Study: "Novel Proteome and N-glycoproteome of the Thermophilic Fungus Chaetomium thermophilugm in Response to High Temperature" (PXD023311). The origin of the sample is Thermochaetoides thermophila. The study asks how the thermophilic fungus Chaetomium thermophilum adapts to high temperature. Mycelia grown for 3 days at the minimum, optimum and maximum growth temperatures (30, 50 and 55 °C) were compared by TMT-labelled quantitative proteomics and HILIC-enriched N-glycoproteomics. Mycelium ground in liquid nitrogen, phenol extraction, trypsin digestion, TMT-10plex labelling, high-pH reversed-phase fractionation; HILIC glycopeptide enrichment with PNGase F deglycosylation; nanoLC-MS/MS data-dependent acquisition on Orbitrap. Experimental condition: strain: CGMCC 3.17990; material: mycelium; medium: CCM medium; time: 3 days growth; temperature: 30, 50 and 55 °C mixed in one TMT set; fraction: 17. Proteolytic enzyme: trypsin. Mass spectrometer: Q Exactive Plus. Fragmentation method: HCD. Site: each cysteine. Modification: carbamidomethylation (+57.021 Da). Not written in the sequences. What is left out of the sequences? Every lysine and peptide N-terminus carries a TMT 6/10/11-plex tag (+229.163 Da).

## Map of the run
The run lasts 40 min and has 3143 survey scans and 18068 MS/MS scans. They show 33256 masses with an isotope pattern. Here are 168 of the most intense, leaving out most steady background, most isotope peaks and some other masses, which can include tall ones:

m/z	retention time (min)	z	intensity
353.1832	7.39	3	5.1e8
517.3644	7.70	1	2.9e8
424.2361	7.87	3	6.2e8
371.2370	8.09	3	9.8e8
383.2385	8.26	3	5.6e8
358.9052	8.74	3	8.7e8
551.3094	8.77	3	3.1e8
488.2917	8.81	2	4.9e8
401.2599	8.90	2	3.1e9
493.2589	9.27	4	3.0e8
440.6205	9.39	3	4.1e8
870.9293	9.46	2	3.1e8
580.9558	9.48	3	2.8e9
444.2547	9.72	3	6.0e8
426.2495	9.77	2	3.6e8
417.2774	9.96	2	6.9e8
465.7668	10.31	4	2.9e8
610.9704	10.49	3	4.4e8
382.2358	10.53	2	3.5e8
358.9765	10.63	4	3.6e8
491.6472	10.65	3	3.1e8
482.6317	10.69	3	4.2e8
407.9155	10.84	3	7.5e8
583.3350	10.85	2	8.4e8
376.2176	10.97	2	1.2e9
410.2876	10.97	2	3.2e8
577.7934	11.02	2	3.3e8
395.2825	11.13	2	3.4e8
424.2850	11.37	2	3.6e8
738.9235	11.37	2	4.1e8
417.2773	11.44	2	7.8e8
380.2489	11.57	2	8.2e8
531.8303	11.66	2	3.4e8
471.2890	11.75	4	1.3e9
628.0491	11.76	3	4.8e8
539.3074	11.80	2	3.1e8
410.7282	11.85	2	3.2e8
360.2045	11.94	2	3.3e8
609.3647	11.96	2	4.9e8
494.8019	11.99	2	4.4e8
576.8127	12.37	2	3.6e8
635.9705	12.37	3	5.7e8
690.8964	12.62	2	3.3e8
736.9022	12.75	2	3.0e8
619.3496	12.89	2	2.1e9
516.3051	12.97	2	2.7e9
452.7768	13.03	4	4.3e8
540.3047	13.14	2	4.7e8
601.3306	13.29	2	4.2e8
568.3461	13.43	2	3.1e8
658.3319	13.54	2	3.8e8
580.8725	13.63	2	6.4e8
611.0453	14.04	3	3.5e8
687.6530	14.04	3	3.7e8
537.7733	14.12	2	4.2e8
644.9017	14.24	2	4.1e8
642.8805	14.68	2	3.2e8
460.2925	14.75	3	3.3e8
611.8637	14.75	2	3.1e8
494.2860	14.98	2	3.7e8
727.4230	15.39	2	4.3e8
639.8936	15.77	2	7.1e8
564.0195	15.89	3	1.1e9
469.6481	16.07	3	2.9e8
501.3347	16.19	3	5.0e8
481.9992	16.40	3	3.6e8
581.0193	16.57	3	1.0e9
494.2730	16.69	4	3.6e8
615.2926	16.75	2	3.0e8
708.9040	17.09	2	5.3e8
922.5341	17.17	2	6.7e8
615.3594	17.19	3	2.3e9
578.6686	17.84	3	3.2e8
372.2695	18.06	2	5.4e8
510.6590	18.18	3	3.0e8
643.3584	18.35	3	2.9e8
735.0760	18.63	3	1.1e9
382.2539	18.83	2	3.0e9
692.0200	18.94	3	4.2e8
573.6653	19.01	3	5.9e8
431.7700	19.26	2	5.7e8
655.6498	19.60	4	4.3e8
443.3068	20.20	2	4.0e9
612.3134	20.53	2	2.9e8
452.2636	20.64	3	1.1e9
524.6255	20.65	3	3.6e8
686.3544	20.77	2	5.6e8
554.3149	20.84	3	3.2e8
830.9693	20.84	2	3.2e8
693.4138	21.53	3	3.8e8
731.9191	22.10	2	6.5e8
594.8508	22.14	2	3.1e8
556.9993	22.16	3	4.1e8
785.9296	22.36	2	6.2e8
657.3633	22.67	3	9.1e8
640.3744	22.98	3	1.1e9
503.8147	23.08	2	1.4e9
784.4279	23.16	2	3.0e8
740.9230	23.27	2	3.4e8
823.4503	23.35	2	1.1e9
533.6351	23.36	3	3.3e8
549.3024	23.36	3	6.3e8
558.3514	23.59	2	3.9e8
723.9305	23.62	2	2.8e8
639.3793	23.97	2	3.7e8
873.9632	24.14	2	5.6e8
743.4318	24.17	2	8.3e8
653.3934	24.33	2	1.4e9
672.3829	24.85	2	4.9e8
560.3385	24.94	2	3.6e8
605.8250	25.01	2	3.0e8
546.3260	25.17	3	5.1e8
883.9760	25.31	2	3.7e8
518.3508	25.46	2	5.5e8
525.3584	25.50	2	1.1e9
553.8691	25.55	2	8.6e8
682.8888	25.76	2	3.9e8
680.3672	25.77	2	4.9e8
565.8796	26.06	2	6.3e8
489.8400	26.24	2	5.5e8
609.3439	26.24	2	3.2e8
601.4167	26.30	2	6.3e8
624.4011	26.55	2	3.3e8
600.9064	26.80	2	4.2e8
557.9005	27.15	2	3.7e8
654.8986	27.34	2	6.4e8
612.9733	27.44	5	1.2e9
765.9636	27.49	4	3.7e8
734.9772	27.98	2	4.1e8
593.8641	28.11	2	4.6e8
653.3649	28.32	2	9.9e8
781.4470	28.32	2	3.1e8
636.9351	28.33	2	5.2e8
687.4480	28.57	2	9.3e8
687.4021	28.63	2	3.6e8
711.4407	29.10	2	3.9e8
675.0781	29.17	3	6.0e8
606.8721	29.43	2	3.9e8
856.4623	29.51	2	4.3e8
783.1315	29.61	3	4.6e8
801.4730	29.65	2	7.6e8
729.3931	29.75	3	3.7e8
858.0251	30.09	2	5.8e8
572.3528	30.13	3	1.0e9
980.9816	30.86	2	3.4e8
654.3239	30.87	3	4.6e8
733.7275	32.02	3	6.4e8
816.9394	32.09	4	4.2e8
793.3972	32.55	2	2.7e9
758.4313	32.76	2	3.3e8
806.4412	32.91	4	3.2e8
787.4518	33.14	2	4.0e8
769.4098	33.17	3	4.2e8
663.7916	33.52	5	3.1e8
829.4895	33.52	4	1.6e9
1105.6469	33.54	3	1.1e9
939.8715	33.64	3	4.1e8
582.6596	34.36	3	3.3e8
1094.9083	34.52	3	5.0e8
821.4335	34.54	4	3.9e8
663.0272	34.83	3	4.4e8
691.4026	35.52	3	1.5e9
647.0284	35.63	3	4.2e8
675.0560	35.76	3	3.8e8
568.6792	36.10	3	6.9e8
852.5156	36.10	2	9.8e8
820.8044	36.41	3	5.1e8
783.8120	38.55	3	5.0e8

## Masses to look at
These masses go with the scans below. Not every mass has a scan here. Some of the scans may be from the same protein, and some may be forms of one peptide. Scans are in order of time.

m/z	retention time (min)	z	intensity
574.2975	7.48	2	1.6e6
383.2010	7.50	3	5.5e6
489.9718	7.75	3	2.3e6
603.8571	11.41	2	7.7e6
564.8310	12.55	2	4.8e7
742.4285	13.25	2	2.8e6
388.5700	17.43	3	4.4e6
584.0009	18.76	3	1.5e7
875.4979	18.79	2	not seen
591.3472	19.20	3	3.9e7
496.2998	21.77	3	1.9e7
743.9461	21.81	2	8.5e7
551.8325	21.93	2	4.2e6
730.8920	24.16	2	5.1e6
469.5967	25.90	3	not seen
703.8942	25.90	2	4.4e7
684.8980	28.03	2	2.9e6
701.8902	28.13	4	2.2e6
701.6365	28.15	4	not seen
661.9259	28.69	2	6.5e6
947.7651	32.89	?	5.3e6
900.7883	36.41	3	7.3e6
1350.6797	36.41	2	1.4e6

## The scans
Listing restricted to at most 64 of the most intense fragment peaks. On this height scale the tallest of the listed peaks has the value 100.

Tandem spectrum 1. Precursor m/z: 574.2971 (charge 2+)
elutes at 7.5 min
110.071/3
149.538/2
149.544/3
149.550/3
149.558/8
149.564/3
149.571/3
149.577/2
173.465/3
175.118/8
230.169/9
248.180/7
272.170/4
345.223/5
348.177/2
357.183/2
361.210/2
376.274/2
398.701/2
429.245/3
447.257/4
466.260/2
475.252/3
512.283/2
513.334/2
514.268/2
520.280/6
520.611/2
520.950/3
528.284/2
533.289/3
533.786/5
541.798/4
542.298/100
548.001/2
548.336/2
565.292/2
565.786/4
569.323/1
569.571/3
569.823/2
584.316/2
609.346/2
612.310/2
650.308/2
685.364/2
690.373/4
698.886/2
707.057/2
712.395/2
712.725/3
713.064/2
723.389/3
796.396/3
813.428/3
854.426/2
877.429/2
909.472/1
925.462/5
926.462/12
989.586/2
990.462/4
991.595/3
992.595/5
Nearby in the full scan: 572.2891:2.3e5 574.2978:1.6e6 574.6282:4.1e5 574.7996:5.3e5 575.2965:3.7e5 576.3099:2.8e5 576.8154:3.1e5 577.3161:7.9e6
Best candidate: MNHTM(ox)IR
Match probability: 90%
Ions assigned: {"imm H": 110.071, "y1": 175.118, "tag ion": 230.169, "b4-18^2": 348.177, "b4^2": 357.183, "b1": 361.210, "a2": 447.257, "b2": 475.252, "prec-64^2": 542.298, "prec-18^2": 565.292, "prec-17^2": 565.786, "a3": 584.316, "y5-64": 609.346, "b3": 612.310, "y6-64": 723.389, "b5-64": 796.396}

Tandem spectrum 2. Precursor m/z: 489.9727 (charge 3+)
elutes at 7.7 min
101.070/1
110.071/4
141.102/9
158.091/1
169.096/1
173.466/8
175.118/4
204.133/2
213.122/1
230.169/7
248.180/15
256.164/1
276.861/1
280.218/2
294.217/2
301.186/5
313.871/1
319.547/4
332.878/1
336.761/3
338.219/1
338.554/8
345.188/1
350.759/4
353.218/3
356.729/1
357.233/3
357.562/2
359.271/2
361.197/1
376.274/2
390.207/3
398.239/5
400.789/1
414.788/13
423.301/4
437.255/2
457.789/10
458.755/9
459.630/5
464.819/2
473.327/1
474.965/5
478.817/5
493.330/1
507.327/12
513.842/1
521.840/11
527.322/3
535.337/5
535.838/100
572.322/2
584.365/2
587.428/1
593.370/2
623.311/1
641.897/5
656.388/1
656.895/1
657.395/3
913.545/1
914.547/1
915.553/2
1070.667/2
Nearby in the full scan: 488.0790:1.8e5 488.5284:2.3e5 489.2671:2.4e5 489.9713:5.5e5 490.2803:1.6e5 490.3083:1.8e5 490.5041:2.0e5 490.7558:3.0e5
Best candidate: no confident match

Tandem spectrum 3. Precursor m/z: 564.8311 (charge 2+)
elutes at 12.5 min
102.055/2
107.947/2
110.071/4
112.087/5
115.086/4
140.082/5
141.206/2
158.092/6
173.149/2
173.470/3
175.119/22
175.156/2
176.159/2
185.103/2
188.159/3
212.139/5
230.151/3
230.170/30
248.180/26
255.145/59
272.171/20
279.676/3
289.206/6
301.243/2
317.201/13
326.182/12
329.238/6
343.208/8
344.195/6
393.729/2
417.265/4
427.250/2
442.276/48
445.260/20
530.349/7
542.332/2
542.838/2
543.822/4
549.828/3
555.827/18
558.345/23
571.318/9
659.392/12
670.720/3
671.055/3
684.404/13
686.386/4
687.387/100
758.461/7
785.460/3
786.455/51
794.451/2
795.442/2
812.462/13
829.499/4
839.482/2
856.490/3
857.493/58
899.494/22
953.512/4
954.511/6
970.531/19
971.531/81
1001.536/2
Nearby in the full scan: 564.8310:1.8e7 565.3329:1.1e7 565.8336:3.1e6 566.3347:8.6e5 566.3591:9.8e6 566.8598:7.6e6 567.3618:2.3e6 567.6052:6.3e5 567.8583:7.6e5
Best candidate: SQLEVAPR
Match probability: 99%
Ions assigned: {"imm E": 102.055, "imm R-17": 112.087, "y1-17": 158.092, "y1": 175.119, "tag ion": 230.170, "y2-17": 255.145, "y2": 272.171, "a1": 289.206, "b1": 317.201, "y3-17": 326.182, "y3": 343.208, "a2": 417.265, "b2-18": 427.250, "y4": 442.276, "b2": 445.260, "a3": 530.349, "prec-18^2": 555.827, "b3": 558.345, "y5": 571.318, "a4": 659.392, "y6": 684.404, "b4": 687.387, "a5": 758.461, "b5": 786.455, "y7-18": 794.451, "y7-17": 795.442, "y7": 812.462, "a6": 829.499, "b6-18": 839.482, "b6": 857.493}

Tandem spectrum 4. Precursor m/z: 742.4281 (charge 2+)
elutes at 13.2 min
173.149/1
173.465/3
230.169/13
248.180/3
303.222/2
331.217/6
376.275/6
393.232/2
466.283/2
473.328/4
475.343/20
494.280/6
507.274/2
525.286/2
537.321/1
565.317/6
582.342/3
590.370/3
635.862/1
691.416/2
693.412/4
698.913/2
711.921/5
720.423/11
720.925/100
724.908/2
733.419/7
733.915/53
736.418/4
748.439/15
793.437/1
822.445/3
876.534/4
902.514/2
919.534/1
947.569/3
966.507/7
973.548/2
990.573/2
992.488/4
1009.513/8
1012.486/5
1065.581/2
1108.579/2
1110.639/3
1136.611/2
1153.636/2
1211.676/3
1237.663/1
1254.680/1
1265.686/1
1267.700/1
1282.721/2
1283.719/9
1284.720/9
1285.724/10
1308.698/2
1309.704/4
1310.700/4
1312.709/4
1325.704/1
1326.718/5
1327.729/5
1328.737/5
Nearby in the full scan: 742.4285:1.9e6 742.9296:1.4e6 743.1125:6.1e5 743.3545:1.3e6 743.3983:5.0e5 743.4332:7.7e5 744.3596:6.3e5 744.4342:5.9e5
Best candidate: unidentified

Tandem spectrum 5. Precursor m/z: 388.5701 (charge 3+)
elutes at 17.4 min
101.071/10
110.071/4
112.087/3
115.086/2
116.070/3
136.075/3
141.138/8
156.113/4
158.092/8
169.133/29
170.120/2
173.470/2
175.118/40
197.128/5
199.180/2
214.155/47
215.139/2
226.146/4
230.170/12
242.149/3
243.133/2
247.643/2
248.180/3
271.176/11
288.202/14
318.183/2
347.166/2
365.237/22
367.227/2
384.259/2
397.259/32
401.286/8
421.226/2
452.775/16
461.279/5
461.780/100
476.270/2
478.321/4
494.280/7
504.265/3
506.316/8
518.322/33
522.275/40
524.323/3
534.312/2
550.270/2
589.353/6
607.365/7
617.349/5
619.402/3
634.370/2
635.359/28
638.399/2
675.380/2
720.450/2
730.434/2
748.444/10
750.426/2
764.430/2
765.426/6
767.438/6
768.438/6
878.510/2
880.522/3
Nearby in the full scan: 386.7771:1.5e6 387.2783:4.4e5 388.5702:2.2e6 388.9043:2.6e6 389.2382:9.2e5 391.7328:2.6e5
Best candidate: unknown

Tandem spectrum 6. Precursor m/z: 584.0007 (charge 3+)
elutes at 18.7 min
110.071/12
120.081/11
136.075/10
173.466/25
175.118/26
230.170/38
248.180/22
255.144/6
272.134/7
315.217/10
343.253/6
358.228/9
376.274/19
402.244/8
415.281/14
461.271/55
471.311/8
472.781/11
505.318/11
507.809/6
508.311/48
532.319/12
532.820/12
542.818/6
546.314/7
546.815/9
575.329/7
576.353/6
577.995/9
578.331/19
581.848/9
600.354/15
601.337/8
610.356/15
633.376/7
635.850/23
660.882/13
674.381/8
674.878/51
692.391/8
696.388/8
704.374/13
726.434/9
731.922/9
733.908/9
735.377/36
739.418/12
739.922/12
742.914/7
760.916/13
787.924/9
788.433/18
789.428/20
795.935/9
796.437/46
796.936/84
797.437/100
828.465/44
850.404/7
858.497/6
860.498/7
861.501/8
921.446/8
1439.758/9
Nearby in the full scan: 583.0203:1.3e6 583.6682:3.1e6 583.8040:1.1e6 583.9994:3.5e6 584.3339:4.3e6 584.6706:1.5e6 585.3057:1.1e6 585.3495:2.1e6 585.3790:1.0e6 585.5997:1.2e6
Best candidate: IKEADFGEINR
Match probability: 99%
Ions assigned: {"imm F": 120.081, "y1": 175.118, "tag ion": 230.170, "y2-17": 272.134, "b1": 343.253, "y3": 402.244, "b3^2": 415.281, "b5^2": 508.311, "prec-18^3": 577.995, "prec-17^3": 578.331, "b6^2": 581.848, "b7^2": 610.356, "b8^2": 674.878, "y10^2": 704.374, "y6": 735.377, "b10^2": 788.433, "y7": 850.404, "y8": 921.446}

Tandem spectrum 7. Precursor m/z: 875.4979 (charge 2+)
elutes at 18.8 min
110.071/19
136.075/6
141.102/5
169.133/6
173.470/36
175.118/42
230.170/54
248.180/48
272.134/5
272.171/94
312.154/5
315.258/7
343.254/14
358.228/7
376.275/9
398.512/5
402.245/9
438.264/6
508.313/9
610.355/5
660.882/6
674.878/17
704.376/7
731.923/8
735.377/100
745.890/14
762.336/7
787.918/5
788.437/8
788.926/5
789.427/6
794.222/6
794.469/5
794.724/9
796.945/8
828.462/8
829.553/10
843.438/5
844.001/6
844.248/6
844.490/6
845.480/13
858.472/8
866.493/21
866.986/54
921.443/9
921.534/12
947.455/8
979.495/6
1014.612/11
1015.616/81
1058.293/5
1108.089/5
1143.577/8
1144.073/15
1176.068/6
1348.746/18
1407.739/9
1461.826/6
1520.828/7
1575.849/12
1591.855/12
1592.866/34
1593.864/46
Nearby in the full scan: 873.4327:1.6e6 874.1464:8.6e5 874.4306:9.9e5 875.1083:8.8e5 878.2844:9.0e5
The same neutral mass as scan 6, at another charge and at about the same time. Shared peaks include scan 6's b7^2, b8^2, b10^2, y1, y3, y6, y8 and y10^2.
Best candidate: IKEADFGEINR
Match probability: 99%
Ions assigned: {"y1": 175.118, "tag ion": 230.170, "y2-17": 272.134, "a1": 315.258, "b1": 343.254, "y3": 402.245, "b5^2": 508.313, "b7^2": 610.355, "b8^2": 674.878, "y10^2": 704.376, "y6": 735.377, "b10^2": 788.437, "b3": 829.553, "prec-18^2": 866.493, "prec-17^2": 866.986, "y8": 921.443, "b5": 1015.616, "b8": 1348.746, "y10": 1407.739, "b9": 1461.826}

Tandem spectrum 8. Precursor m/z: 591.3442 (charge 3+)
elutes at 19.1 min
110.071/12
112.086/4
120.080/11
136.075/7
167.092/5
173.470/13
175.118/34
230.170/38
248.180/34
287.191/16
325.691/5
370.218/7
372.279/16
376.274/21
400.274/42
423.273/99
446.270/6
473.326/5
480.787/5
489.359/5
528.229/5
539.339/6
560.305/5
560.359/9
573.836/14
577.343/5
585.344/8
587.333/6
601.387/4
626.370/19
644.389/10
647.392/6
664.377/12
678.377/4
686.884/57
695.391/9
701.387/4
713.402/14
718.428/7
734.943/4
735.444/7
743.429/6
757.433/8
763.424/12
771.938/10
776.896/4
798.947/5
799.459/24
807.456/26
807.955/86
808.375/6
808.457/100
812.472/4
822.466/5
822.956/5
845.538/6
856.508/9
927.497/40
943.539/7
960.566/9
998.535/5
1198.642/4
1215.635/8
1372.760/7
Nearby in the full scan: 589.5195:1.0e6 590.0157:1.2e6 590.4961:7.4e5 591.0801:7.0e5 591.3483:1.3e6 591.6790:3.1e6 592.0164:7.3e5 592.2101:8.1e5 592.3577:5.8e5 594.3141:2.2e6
Best candidate: GIPESVDAIKER
Match probability: 90%
Ions assigned: {"imm R-17": 112.086, "y1": 175.118, "tag ion": 230.170, "b1": 287.191, "a2": 372.279, "b2": 400.274, "y5^2": 423.273, "y6^2": 480.787, "int PESVD": 528.229, "y8^2": 573.836, "prec-18^3": 585.344, "b4": 626.370, "y3-17": 644.389, "y10-17^2": 678.377, "y10^2": 686.884, "b5-18": 695.391, "b5": 713.402, "b10^2": 734.943, "b10^2 M+1": 735.444, "y11^2": 743.429, "b11^2": 799.459, "b6": 812.472, "y5": 845.538, "b7": 927.497, "y6-17": 943.539, "y6": 960.566, "b8": 998.535, "y10": 1372.760}

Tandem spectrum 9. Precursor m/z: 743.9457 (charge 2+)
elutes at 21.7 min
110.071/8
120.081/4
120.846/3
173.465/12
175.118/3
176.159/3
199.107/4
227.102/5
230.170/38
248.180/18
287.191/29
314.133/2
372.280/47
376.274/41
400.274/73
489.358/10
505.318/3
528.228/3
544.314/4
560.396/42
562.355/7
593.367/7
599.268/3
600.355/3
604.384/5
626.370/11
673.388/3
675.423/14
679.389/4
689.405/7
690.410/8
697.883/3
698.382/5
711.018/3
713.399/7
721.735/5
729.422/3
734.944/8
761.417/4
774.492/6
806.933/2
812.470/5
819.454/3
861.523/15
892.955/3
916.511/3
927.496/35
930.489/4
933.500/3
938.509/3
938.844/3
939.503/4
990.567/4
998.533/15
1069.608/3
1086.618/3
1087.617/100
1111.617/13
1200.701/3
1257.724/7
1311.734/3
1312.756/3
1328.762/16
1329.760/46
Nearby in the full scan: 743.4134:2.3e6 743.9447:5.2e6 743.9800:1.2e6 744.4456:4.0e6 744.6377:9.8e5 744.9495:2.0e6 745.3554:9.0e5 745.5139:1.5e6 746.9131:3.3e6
Against scan 8, the neutral mass is about 285.13 Da lighter. The peaks in common include that scan's b1, b2, b4, b5, b6, b7 and b8. Moved by the same mass, divided by the ion's charge: scan 8's y5 to 560.396 (y3 here), y6 to 675.423 (y4 here), y10 to 1087.617 (y8 here), y10^2 to 544.314 (y8^2 here).
Best candidate: GIPESVDAIK
Match probability: 99%
Ions assigned: {"int PE-28": 199.107, "int PE": 227.102, "tag ion": 230.170, "b1": 287.191, "int PES": 314.133, "a2": 372.280, "y1": 376.274, "b2": 400.274, "y2": 489.358, "int PESVD": 528.228, "y8^2": 544.314, "y3": 560.396, "int PESVDA": 599.268, "b4": 626.370, "y4": 675.423, "b5": 713.399, "prec-18^2": 734.944, "y5": 774.492, "b6": 812.470, "y6": 861.523, "b7": 927.496, "y7": 990.567, "b8": 998.533, "y8-18": 1069.608, "y8": 1087.617, "b9": 1111.617, "y9": 1200.701}

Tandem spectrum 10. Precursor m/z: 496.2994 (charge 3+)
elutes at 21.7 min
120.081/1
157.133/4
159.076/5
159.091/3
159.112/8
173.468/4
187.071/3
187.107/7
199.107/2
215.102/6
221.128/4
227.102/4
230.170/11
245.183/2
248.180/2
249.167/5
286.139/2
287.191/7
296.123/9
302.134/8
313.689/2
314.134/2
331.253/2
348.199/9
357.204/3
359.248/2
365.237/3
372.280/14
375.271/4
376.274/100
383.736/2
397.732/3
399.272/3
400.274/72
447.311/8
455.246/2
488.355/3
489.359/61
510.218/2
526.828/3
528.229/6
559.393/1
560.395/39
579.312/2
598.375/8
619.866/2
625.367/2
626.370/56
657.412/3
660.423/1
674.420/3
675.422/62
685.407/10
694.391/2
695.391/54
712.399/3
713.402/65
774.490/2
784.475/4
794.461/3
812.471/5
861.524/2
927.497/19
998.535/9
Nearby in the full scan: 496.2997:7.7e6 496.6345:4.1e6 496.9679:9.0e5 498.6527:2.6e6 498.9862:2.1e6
The same neutral mass as scan 9, in a different charge state and at about the same time. Recurring here: that scan's b7, b8, y1, y2, y3, y4, y5 and y6.
Best candidate: GIPESVDAIK
Match probability: 99%
Ions assigned: {"int DA-28": 159.076, "int SV-28": 159.112, "int DA": 187.071, "int SV": 187.107, "int PE-28": 199.107, "int VD": 215.102, "int PE": 227.102, "tag ion": 230.170, "y2^2": 245.183, "int VDA": 286.139, "b1": 287.191, "int PES-18": 296.123, "int SVD": 302.134, "int PES": 314.134, "y1-17": 359.248, "a2": 372.280, "y1": 376.274, "b2": 400.274, "y2": 489.359, "int PESVD": 528.229, "y3": 560.395, "a4": 598.375, "b4": 626.370, "y4-18": 657.412, "y4": 675.422, "a5": 685.407, "b5-18": 695.391, "b5": 713.402, "y5": 774.490, "a6": 784.475, "b6-18": 794.461, "b6": 812.471, "y6": 861.524, "b7": 927.497, "b8": 998.535}

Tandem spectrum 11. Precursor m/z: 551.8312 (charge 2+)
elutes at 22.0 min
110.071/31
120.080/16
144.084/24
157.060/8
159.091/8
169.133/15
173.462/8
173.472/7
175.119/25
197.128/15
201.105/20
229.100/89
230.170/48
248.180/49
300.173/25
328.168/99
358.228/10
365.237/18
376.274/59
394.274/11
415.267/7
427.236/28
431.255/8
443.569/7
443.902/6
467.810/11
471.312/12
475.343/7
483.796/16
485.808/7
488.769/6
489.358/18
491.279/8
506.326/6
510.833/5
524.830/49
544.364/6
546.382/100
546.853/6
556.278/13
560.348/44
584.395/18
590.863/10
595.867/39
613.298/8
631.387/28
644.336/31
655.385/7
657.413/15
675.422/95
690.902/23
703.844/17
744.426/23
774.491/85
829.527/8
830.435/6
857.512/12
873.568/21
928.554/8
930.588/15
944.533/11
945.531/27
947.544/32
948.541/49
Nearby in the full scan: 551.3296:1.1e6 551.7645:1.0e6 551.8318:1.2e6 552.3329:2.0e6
Best candidate: QLLCLAR
Match probability: 90%
Ions assigned: {"y1": 175.119, "tag ion": 230.170, "b1": 358.228, "b2": 471.312, "b3": 584.395, "b4": 744.426, "b5": 857.512, "b6": 928.554}

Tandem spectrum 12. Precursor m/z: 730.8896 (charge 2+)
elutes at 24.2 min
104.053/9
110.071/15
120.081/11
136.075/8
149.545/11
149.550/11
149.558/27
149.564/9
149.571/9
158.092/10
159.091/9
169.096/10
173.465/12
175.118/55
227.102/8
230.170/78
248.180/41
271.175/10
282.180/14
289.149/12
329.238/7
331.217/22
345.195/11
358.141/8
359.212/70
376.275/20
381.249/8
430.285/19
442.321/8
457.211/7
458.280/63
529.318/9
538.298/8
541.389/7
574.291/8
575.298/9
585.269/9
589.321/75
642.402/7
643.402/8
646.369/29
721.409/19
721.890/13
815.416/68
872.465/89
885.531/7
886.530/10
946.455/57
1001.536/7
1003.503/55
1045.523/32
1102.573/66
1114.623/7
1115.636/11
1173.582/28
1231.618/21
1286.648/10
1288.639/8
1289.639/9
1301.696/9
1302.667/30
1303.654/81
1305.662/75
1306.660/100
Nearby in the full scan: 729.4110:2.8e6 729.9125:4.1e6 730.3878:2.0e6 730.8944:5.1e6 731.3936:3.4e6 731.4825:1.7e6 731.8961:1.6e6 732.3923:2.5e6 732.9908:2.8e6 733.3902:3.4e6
Best candidate: EVMPEMVQIR
Match probability: 99%
Ions assigned: {"imm M": 104.053, "y1-17": 158.092, "y1": 175.118, "int PE": 227.102, "tag ion": 230.170, "y2-17": 271.175, "a1": 331.217, "int MPE": 358.141, "b1": 359.212, "a2": 430.285, "int VMPE": 457.211, "b2": 458.280, "int PEMVQ": 585.269, "b3": 589.321, "y5": 646.369, "prec-18^2": 721.890, "b5": 815.416, "y7": 872.465, "b6": 946.455, "y8": 1003.503, "b7": 1045.523, "y9": 1102.573, "b8": 1173.582}

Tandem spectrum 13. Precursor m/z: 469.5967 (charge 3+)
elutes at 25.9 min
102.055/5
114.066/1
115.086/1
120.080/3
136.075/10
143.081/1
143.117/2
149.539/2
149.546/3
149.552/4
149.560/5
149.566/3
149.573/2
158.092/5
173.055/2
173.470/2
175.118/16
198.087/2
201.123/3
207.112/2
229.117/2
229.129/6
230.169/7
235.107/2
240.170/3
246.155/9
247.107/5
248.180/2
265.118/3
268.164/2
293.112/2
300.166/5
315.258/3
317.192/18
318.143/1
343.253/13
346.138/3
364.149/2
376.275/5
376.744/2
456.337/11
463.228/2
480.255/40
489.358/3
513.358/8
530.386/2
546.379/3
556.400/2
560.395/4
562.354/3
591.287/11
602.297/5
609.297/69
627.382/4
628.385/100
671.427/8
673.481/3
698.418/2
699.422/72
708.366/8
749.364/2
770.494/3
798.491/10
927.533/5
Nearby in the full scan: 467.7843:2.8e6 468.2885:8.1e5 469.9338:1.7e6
Best candidate: LIGDAVEYAAR
Match probability: 99%
Ions assigned: {"imm E": 102.055, "int AA-28": 115.086, "imm Y": 136.075, "int AA": 143.081, "y1-17": 158.092, "int GD": 173.055, "y1": 175.118, "int VE-28": 201.123, "int YA-28": 207.112, "int VE": 229.117, "y2-17": 229.129, "tag ion": 230.169, "int YA": 235.107, "y2": 246.155, "int EY-28": 265.118, "int EY": 293.112, "y3-17": 300.166, "a1": 315.258, "y3": 317.192, "b1": 343.253, "int EYA-18": 346.138, "int EYA": 364.149, "b2": 456.337, "y4-17": 463.228, "y4": 480.255, "b3": 513.358, "y5-18": 591.287, "y5": 609.297, "b4": 628.385, "a5": 671.427, "b5": 699.422, "y6": 708.366, "a6": 770.494, "b6": 798.491, "b7": 927.533}

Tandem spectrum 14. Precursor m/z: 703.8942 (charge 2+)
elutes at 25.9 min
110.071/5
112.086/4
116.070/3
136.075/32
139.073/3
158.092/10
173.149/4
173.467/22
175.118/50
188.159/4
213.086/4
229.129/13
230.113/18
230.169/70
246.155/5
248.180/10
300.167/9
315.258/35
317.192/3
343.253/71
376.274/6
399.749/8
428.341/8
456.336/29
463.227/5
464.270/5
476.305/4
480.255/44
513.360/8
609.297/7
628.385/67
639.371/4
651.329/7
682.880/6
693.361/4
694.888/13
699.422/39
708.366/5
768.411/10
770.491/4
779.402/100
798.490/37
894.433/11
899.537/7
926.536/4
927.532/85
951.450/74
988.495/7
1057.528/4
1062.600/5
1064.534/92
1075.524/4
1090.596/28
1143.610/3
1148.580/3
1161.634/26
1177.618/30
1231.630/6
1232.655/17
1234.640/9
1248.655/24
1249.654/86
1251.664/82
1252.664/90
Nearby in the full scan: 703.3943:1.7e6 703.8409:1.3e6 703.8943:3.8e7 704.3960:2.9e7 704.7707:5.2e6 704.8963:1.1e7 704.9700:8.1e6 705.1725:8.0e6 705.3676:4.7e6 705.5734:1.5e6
Same neutral mass as scan 13, at another charge and at about the same time. Shared peaks include scan 13's b6, b7, y1, y2, y3, y4, y5 and y6.
Best candidate: LIGDAVEYAAR
Match probability: 99%
Ions assigned: {"imm R-17": 112.086, "imm Y": 136.075, "y1-17": 158.092, "y1": 175.118, "y2-17": 229.129, "tag ion": 230.169, "y2": 246.155, "y3-17": 300.167, "a1": 315.258, "y3": 317.192, "b1": 343.253, "a2": 428.341, "b2": 456.336, "y4-17": 463.227, "y4": 480.255, "b3": 513.360, "y5": 609.297, "b4": 628.385, "prec-18^2": 694.888, "b5": 699.422, "y6": 708.366, "a6": 770.491, "y7": 779.402, "b6": 798.490, "y8": 894.433, "a7": 899.537, "b7": 927.532, "y9": 951.450, "a8": 1062.600, "y10": 1064.534, "b8": 1090.596, "b9": 1161.634}

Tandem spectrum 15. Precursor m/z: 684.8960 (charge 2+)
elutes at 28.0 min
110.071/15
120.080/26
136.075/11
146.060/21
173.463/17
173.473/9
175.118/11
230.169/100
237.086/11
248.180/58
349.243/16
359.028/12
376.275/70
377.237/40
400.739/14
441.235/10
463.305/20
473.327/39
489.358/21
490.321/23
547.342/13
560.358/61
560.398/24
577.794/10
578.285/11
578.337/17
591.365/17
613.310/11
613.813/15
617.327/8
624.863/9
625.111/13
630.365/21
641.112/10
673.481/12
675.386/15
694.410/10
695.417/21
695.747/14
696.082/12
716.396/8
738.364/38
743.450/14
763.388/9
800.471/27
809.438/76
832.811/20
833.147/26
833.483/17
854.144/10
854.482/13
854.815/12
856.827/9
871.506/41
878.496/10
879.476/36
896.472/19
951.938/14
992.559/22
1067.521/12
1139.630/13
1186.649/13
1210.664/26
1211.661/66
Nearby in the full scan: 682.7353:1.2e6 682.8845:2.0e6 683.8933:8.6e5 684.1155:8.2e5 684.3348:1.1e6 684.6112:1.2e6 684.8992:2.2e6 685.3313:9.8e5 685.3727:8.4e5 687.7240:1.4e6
Best candidate: FLGFDSPK
Match probability: 99%
Ions assigned: {"imm F": 120.080, "tag ion": 230.169, "a1": 349.243, "y1": 376.275, "b1": 377.237, "y2": 473.327, "b2": 490.321, "b3": 547.342, "y3": 560.358, "y4": 675.386, "b4": 694.410, "b5": 809.438, "y6": 879.476, "b6": 896.472, "y7": 992.559}

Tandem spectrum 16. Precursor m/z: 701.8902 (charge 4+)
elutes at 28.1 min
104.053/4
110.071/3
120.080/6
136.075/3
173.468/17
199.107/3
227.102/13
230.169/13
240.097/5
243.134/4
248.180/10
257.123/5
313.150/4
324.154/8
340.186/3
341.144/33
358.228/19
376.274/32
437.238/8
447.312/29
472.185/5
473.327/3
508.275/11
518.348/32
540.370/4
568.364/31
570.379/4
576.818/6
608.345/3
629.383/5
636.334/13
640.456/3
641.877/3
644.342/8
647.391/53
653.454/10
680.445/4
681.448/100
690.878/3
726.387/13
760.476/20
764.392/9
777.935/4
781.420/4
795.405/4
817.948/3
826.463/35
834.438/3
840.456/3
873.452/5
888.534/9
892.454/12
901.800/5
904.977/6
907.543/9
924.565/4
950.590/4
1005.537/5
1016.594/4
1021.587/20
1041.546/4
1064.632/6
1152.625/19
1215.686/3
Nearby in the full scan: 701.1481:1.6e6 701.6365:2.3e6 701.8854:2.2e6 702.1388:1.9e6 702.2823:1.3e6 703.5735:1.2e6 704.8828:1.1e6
Best candidate: QPLIPENMPPELAQQQIEAAK with an M+1 precursor
Match probability: 99%
Ions assigned: {"imm M": 104.053, "int PE-28": 199.107, "int PE": 227.102, "tag ion": 230.169, "int EL": 243.134, "int QQ": 257.123, "int PPE": 324.154, "int IPE": 340.186, "int PEN": 341.144, "b1": 358.228, "y1": 376.274, "int PPEL": 437.238, "y2": 447.312, "int PENM": 472.185, "int PPELA": 508.275, "y3": 518.348, "a3": 540.370, "b3": 568.364, "y9^2": 608.345, "y4-18": 629.383, "int PPELAQ": 636.334, "y4": 647.391, "a4": 653.454, "b4": 681.448, "y5": 760.476, "y12^2": 777.935, "y13-17^2": 817.948, "y13^2": 826.463, "y6": 888.534, "b6": 907.543, "y7": 1016.594, "b7": 1021.587, "b8": 1152.625, "y9": 1215.686}

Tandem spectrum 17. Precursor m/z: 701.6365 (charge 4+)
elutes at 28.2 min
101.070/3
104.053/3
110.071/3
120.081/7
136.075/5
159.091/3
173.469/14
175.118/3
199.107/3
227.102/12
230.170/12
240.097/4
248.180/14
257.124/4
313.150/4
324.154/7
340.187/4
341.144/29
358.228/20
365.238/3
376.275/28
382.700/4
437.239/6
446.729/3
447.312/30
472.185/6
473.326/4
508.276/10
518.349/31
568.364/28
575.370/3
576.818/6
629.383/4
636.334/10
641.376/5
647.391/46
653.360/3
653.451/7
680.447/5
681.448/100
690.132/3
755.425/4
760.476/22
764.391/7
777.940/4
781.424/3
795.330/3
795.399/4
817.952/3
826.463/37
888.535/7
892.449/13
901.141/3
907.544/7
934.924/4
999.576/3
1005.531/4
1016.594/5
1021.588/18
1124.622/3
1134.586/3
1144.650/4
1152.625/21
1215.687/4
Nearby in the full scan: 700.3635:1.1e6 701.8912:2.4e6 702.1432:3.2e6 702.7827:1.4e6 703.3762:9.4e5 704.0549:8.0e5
Best candidate: QPLIPENMPPELAQQQIEAAK
Match probability: 99%
Ions assigned: {"imm Q": 101.070, "imm M": 104.053, "int PE-28": 199.107, "int PE": 227.102, "tag ion": 230.170, "int QQ": 257.124, "int PPE": 324.154, "int IPE": 340.187, "int PEN": 341.144, "b1": 358.228, "y1": 376.275, "int PPEL": 437.239, "y2": 447.312, "int PENM": 472.185, "int PPELA": 508.276, "y3": 518.349, "b3": 568.364, "y4-18": 629.383, "int PPELAQ": 636.334, "y4": 647.391, "a4": 653.451, "b4": 681.448, "y5": 760.476, "y12^2": 777.940, "y13-17^2": 817.952, "y13^2": 826.463, "y6": 888.535, "b6": 907.544, "y7": 1016.594, "b7": 1021.588, "y8": 1144.650, "b8": 1152.625, "y9": 1215.687}

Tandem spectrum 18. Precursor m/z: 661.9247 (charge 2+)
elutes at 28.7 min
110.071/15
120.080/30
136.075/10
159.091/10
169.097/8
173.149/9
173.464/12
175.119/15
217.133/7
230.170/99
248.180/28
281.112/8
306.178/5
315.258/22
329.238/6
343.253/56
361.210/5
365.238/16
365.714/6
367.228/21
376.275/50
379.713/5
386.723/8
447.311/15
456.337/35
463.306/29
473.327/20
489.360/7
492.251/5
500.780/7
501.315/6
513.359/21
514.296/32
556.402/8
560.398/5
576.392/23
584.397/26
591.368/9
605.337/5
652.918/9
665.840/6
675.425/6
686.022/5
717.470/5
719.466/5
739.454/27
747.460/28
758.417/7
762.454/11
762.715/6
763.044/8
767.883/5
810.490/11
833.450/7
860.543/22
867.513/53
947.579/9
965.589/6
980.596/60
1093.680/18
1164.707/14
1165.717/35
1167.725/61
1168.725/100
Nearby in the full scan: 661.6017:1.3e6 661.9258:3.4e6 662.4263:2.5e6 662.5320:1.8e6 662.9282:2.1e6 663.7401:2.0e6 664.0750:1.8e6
Best candidate: LLGAYLSK
Match probability: 99%
Ions assigned: {"imm Y": 136.075, "tag ion": 230.170, "a1": 315.258, "b1": 343.253, "y1": 376.275, "b2": 456.337, "y2": 463.306, "b3": 513.359, "a4": 556.402, "y3": 576.392, "b4": 584.397, "prec-18^2": 652.918, "a5": 719.466, "y4": 739.454, "b5": 747.460, "y5": 810.490, "b6": 860.543, "y6": 867.513, "b7": 947.579, "y7": 980.596}

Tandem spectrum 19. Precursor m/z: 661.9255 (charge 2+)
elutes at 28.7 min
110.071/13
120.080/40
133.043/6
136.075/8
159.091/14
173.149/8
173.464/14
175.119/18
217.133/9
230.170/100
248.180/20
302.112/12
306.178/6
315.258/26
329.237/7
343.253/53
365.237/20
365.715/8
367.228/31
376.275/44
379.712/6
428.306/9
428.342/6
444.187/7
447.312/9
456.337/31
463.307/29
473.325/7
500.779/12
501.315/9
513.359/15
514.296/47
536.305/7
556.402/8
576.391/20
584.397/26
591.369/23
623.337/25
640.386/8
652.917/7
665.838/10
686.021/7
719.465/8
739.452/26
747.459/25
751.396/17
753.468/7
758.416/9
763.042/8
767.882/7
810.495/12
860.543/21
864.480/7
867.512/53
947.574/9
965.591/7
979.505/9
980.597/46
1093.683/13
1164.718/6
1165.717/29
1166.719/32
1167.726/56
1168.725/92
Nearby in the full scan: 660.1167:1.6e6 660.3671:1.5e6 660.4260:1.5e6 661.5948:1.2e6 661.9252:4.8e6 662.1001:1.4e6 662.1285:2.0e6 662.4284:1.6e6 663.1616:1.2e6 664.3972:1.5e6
The same precursor as scan 18 and at about the same time. Shared peaks include that scan's b7, y1, y2, y3, y4, y5, y6 and y7.
Best candidate: LLGAYLSK
Match probability: 99%
Ions assigned: {"imm Y": 136.075, "tag ion": 230.170, "a1": 315.258, "b1": 343.253, "y1": 376.275, "a2": 428.342, "b2": 456.337, "y2": 463.307, "b3": 513.359, "a4": 556.402, "y3": 576.391, "b4": 584.397, "prec-18^2": 652.917, "a5": 719.465, "y4": 739.452, "b5": 747.459, "y5": 810.495, "b6": 860.543, "y6": 867.512, "b7": 947.574, "y7": 980.597}

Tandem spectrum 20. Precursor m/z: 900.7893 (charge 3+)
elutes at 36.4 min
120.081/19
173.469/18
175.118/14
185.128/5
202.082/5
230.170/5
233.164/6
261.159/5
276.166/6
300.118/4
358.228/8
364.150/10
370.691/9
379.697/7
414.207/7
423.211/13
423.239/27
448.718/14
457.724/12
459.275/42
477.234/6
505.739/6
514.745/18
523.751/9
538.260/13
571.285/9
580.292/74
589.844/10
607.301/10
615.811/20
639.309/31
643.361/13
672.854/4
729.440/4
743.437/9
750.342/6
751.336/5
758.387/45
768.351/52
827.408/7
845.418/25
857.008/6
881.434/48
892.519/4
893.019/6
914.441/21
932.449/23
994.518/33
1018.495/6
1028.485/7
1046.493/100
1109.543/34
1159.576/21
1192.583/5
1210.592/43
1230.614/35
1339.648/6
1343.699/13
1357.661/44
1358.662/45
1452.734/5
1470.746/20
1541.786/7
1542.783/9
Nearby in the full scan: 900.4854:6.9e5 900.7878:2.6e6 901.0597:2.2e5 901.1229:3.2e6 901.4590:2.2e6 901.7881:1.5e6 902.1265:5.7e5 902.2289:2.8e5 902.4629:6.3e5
Best candidate: QTPSDSSNLALFTDLLETDFTR
Match probability: 99%
Ions assigned: {"imm F": 120.081, "y1": 175.118, "int LA": 185.128, "int SN": 202.082, "tag ion": 230.170, "int LF-28": 233.164, "int LF": 261.159, "y2": 276.166, "int PSD": 300.118, "b1": 358.228, "int FTD": 364.150, "b2": 459.275, "int LFTD": 477.234, "y4": 538.260, "y5": 639.309, "b4": 643.361, "y6-18": 750.342, "b5": 758.387, "y6": 768.351, "b6-18": 827.408, "b6": 845.418, "y7": 881.434, "b7-18": 914.441, "b7": 932.449, "y8": 994.518, "a8": 1018.495, "b8-18": 1028.485, "b8": 1046.493, "y9": 1109.543, "b9": 1159.576, "y10-18": 1192.583, "y10": 1210.592, "b10": 1230.614, "y11-18": 1339.648, "b11": 1343.699, "y11": 1357.661, "y11 M+1": 1358.662, "y12-18": 1452.734, "y12": 1470.746, "y13": 1541.786, "y13 M+1": 1542.783}

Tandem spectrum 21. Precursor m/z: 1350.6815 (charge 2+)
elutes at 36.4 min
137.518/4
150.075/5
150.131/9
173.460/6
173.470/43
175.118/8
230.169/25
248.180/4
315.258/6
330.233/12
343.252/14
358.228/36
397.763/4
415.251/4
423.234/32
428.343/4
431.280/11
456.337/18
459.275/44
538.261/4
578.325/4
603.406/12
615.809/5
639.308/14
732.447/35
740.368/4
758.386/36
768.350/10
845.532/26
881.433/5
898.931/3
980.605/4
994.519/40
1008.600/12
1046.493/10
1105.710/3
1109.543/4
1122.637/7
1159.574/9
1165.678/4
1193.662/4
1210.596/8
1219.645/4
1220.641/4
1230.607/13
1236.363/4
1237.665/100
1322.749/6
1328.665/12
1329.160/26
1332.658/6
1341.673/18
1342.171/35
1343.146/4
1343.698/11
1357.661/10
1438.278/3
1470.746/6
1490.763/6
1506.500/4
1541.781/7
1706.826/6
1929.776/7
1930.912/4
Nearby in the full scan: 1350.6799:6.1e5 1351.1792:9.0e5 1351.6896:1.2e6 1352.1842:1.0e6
The same neutral mass as scan 20, at another charge and at about the same time. Shared peaks include scan 20's y6, y7, y8, y9, y10, y11, y12 and y13.
Best candidate: QTPSDSSNLALFTDLLETDFTR
Match probability: 99%
Ions assigned: {"y1": 175.118, "tag ion": 230.169, "a1": 330.233, "b1": 358.228, "y3": 423.234, "a2": 431.280, "b2": 459.275, "y4": 538.261, "y5": 639.308, "b5-18": 740.368, "b5": 758.386, "y6": 768.350, "y7": 881.433, "y8": 994.519, "b8": 1046.493, "y9": 1109.543, "b9": 1159.574, "y10": 1210.596, "b10": 1230.607, "prec-18^2": 1341.673, "prec-17^2": 1342.171, "b11": 1343.698, "y11": 1357.661, "y12": 1470.746, "b12": 1490.763, "y13": 1541.781, "b14": 1706.826}

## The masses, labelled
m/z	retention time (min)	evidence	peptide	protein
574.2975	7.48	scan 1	MNHTM(ox)IR	Lactoylglutathione lyase (G0SAR3)
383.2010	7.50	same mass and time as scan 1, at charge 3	MNHTM(ox)IR	Lactoylglutathione lyase (G0SAR3)
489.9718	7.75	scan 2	no label	-
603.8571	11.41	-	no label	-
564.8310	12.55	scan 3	SQLEVAPR	Beta-hexosaminidase (G0SCL8)
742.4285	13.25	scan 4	no label	-
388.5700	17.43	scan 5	no label	-
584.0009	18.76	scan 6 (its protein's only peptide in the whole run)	IKEADFGEINR	TOG domain-containing protein (G0S3A7) (rests on one peptide)
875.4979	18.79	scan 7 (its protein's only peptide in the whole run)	IKEADFGEINR	TOG domain-containing protein (G0S3A7) (rests on one peptide)
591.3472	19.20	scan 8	GIPESVDAIKER	Lactoylglutathione lyase (G0SAR3)
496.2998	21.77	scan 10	GIPESVDAIK	Lactoylglutathione lyase (G0SAR3)
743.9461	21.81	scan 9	GIPESVDAIK	Lactoylglutathione lyase (G0SAR3)
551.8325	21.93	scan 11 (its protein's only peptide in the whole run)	QLLCLAR	Putative ATP-binding cassette (ABC) transporter protein (G0SHC7) (rests on one peptide)
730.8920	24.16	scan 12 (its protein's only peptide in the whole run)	EVMPEMVQIR	NDC1 (rests on one peptide)
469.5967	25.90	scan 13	LIGDAVEYAAR	Uncharacterized protein (G0S2K7)
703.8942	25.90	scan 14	LIGDAVEYAAR	Uncharacterized protein (G0S2K7)
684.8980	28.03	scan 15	FLGFDSPK	Lactoylglutathione lyase (G0SAR3)
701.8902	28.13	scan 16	QPLIPENMPPELAQQQIEAAK with an M+1 precursor	Uncharacterized protein (G0S2K7)
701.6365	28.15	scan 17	QPLIPENMPPELAQQQIEAAK	Uncharacterized protein (G0S2K7)
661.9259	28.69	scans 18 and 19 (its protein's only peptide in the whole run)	LLGAYLSK	Methyltransferase domain-containing protein (G0S9S5) (rests on one peptide)
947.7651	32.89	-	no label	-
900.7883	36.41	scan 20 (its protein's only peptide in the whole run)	QTPSDSSNLALFTDLLETDFTR	GH16 domain-containing protein (G0S4P0) (rests on one peptide)
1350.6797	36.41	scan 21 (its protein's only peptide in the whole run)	QTPSDSSNLALFTDLLETDFTR	GH16 domain-containing protein (G0S4P0) (rests on one peptide)

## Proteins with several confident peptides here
- Scans 1, 8, 9, 10 and 15: 4 peptides of Lactoylglutathione lyase (CTHT_0043200, G0SAR3, Chaetomium thermophilum). These scans cover residues 51-58, 171-177 and 219-230 of its 325 residues.
- Scans 13, 14, 16 and 17: 2 peptides of Uncharacterized protein (CTHT_0017570, G0S2K7, Chaetomium thermophilum). These scans cover residues 119-139 and 190-200 of its 214 residues.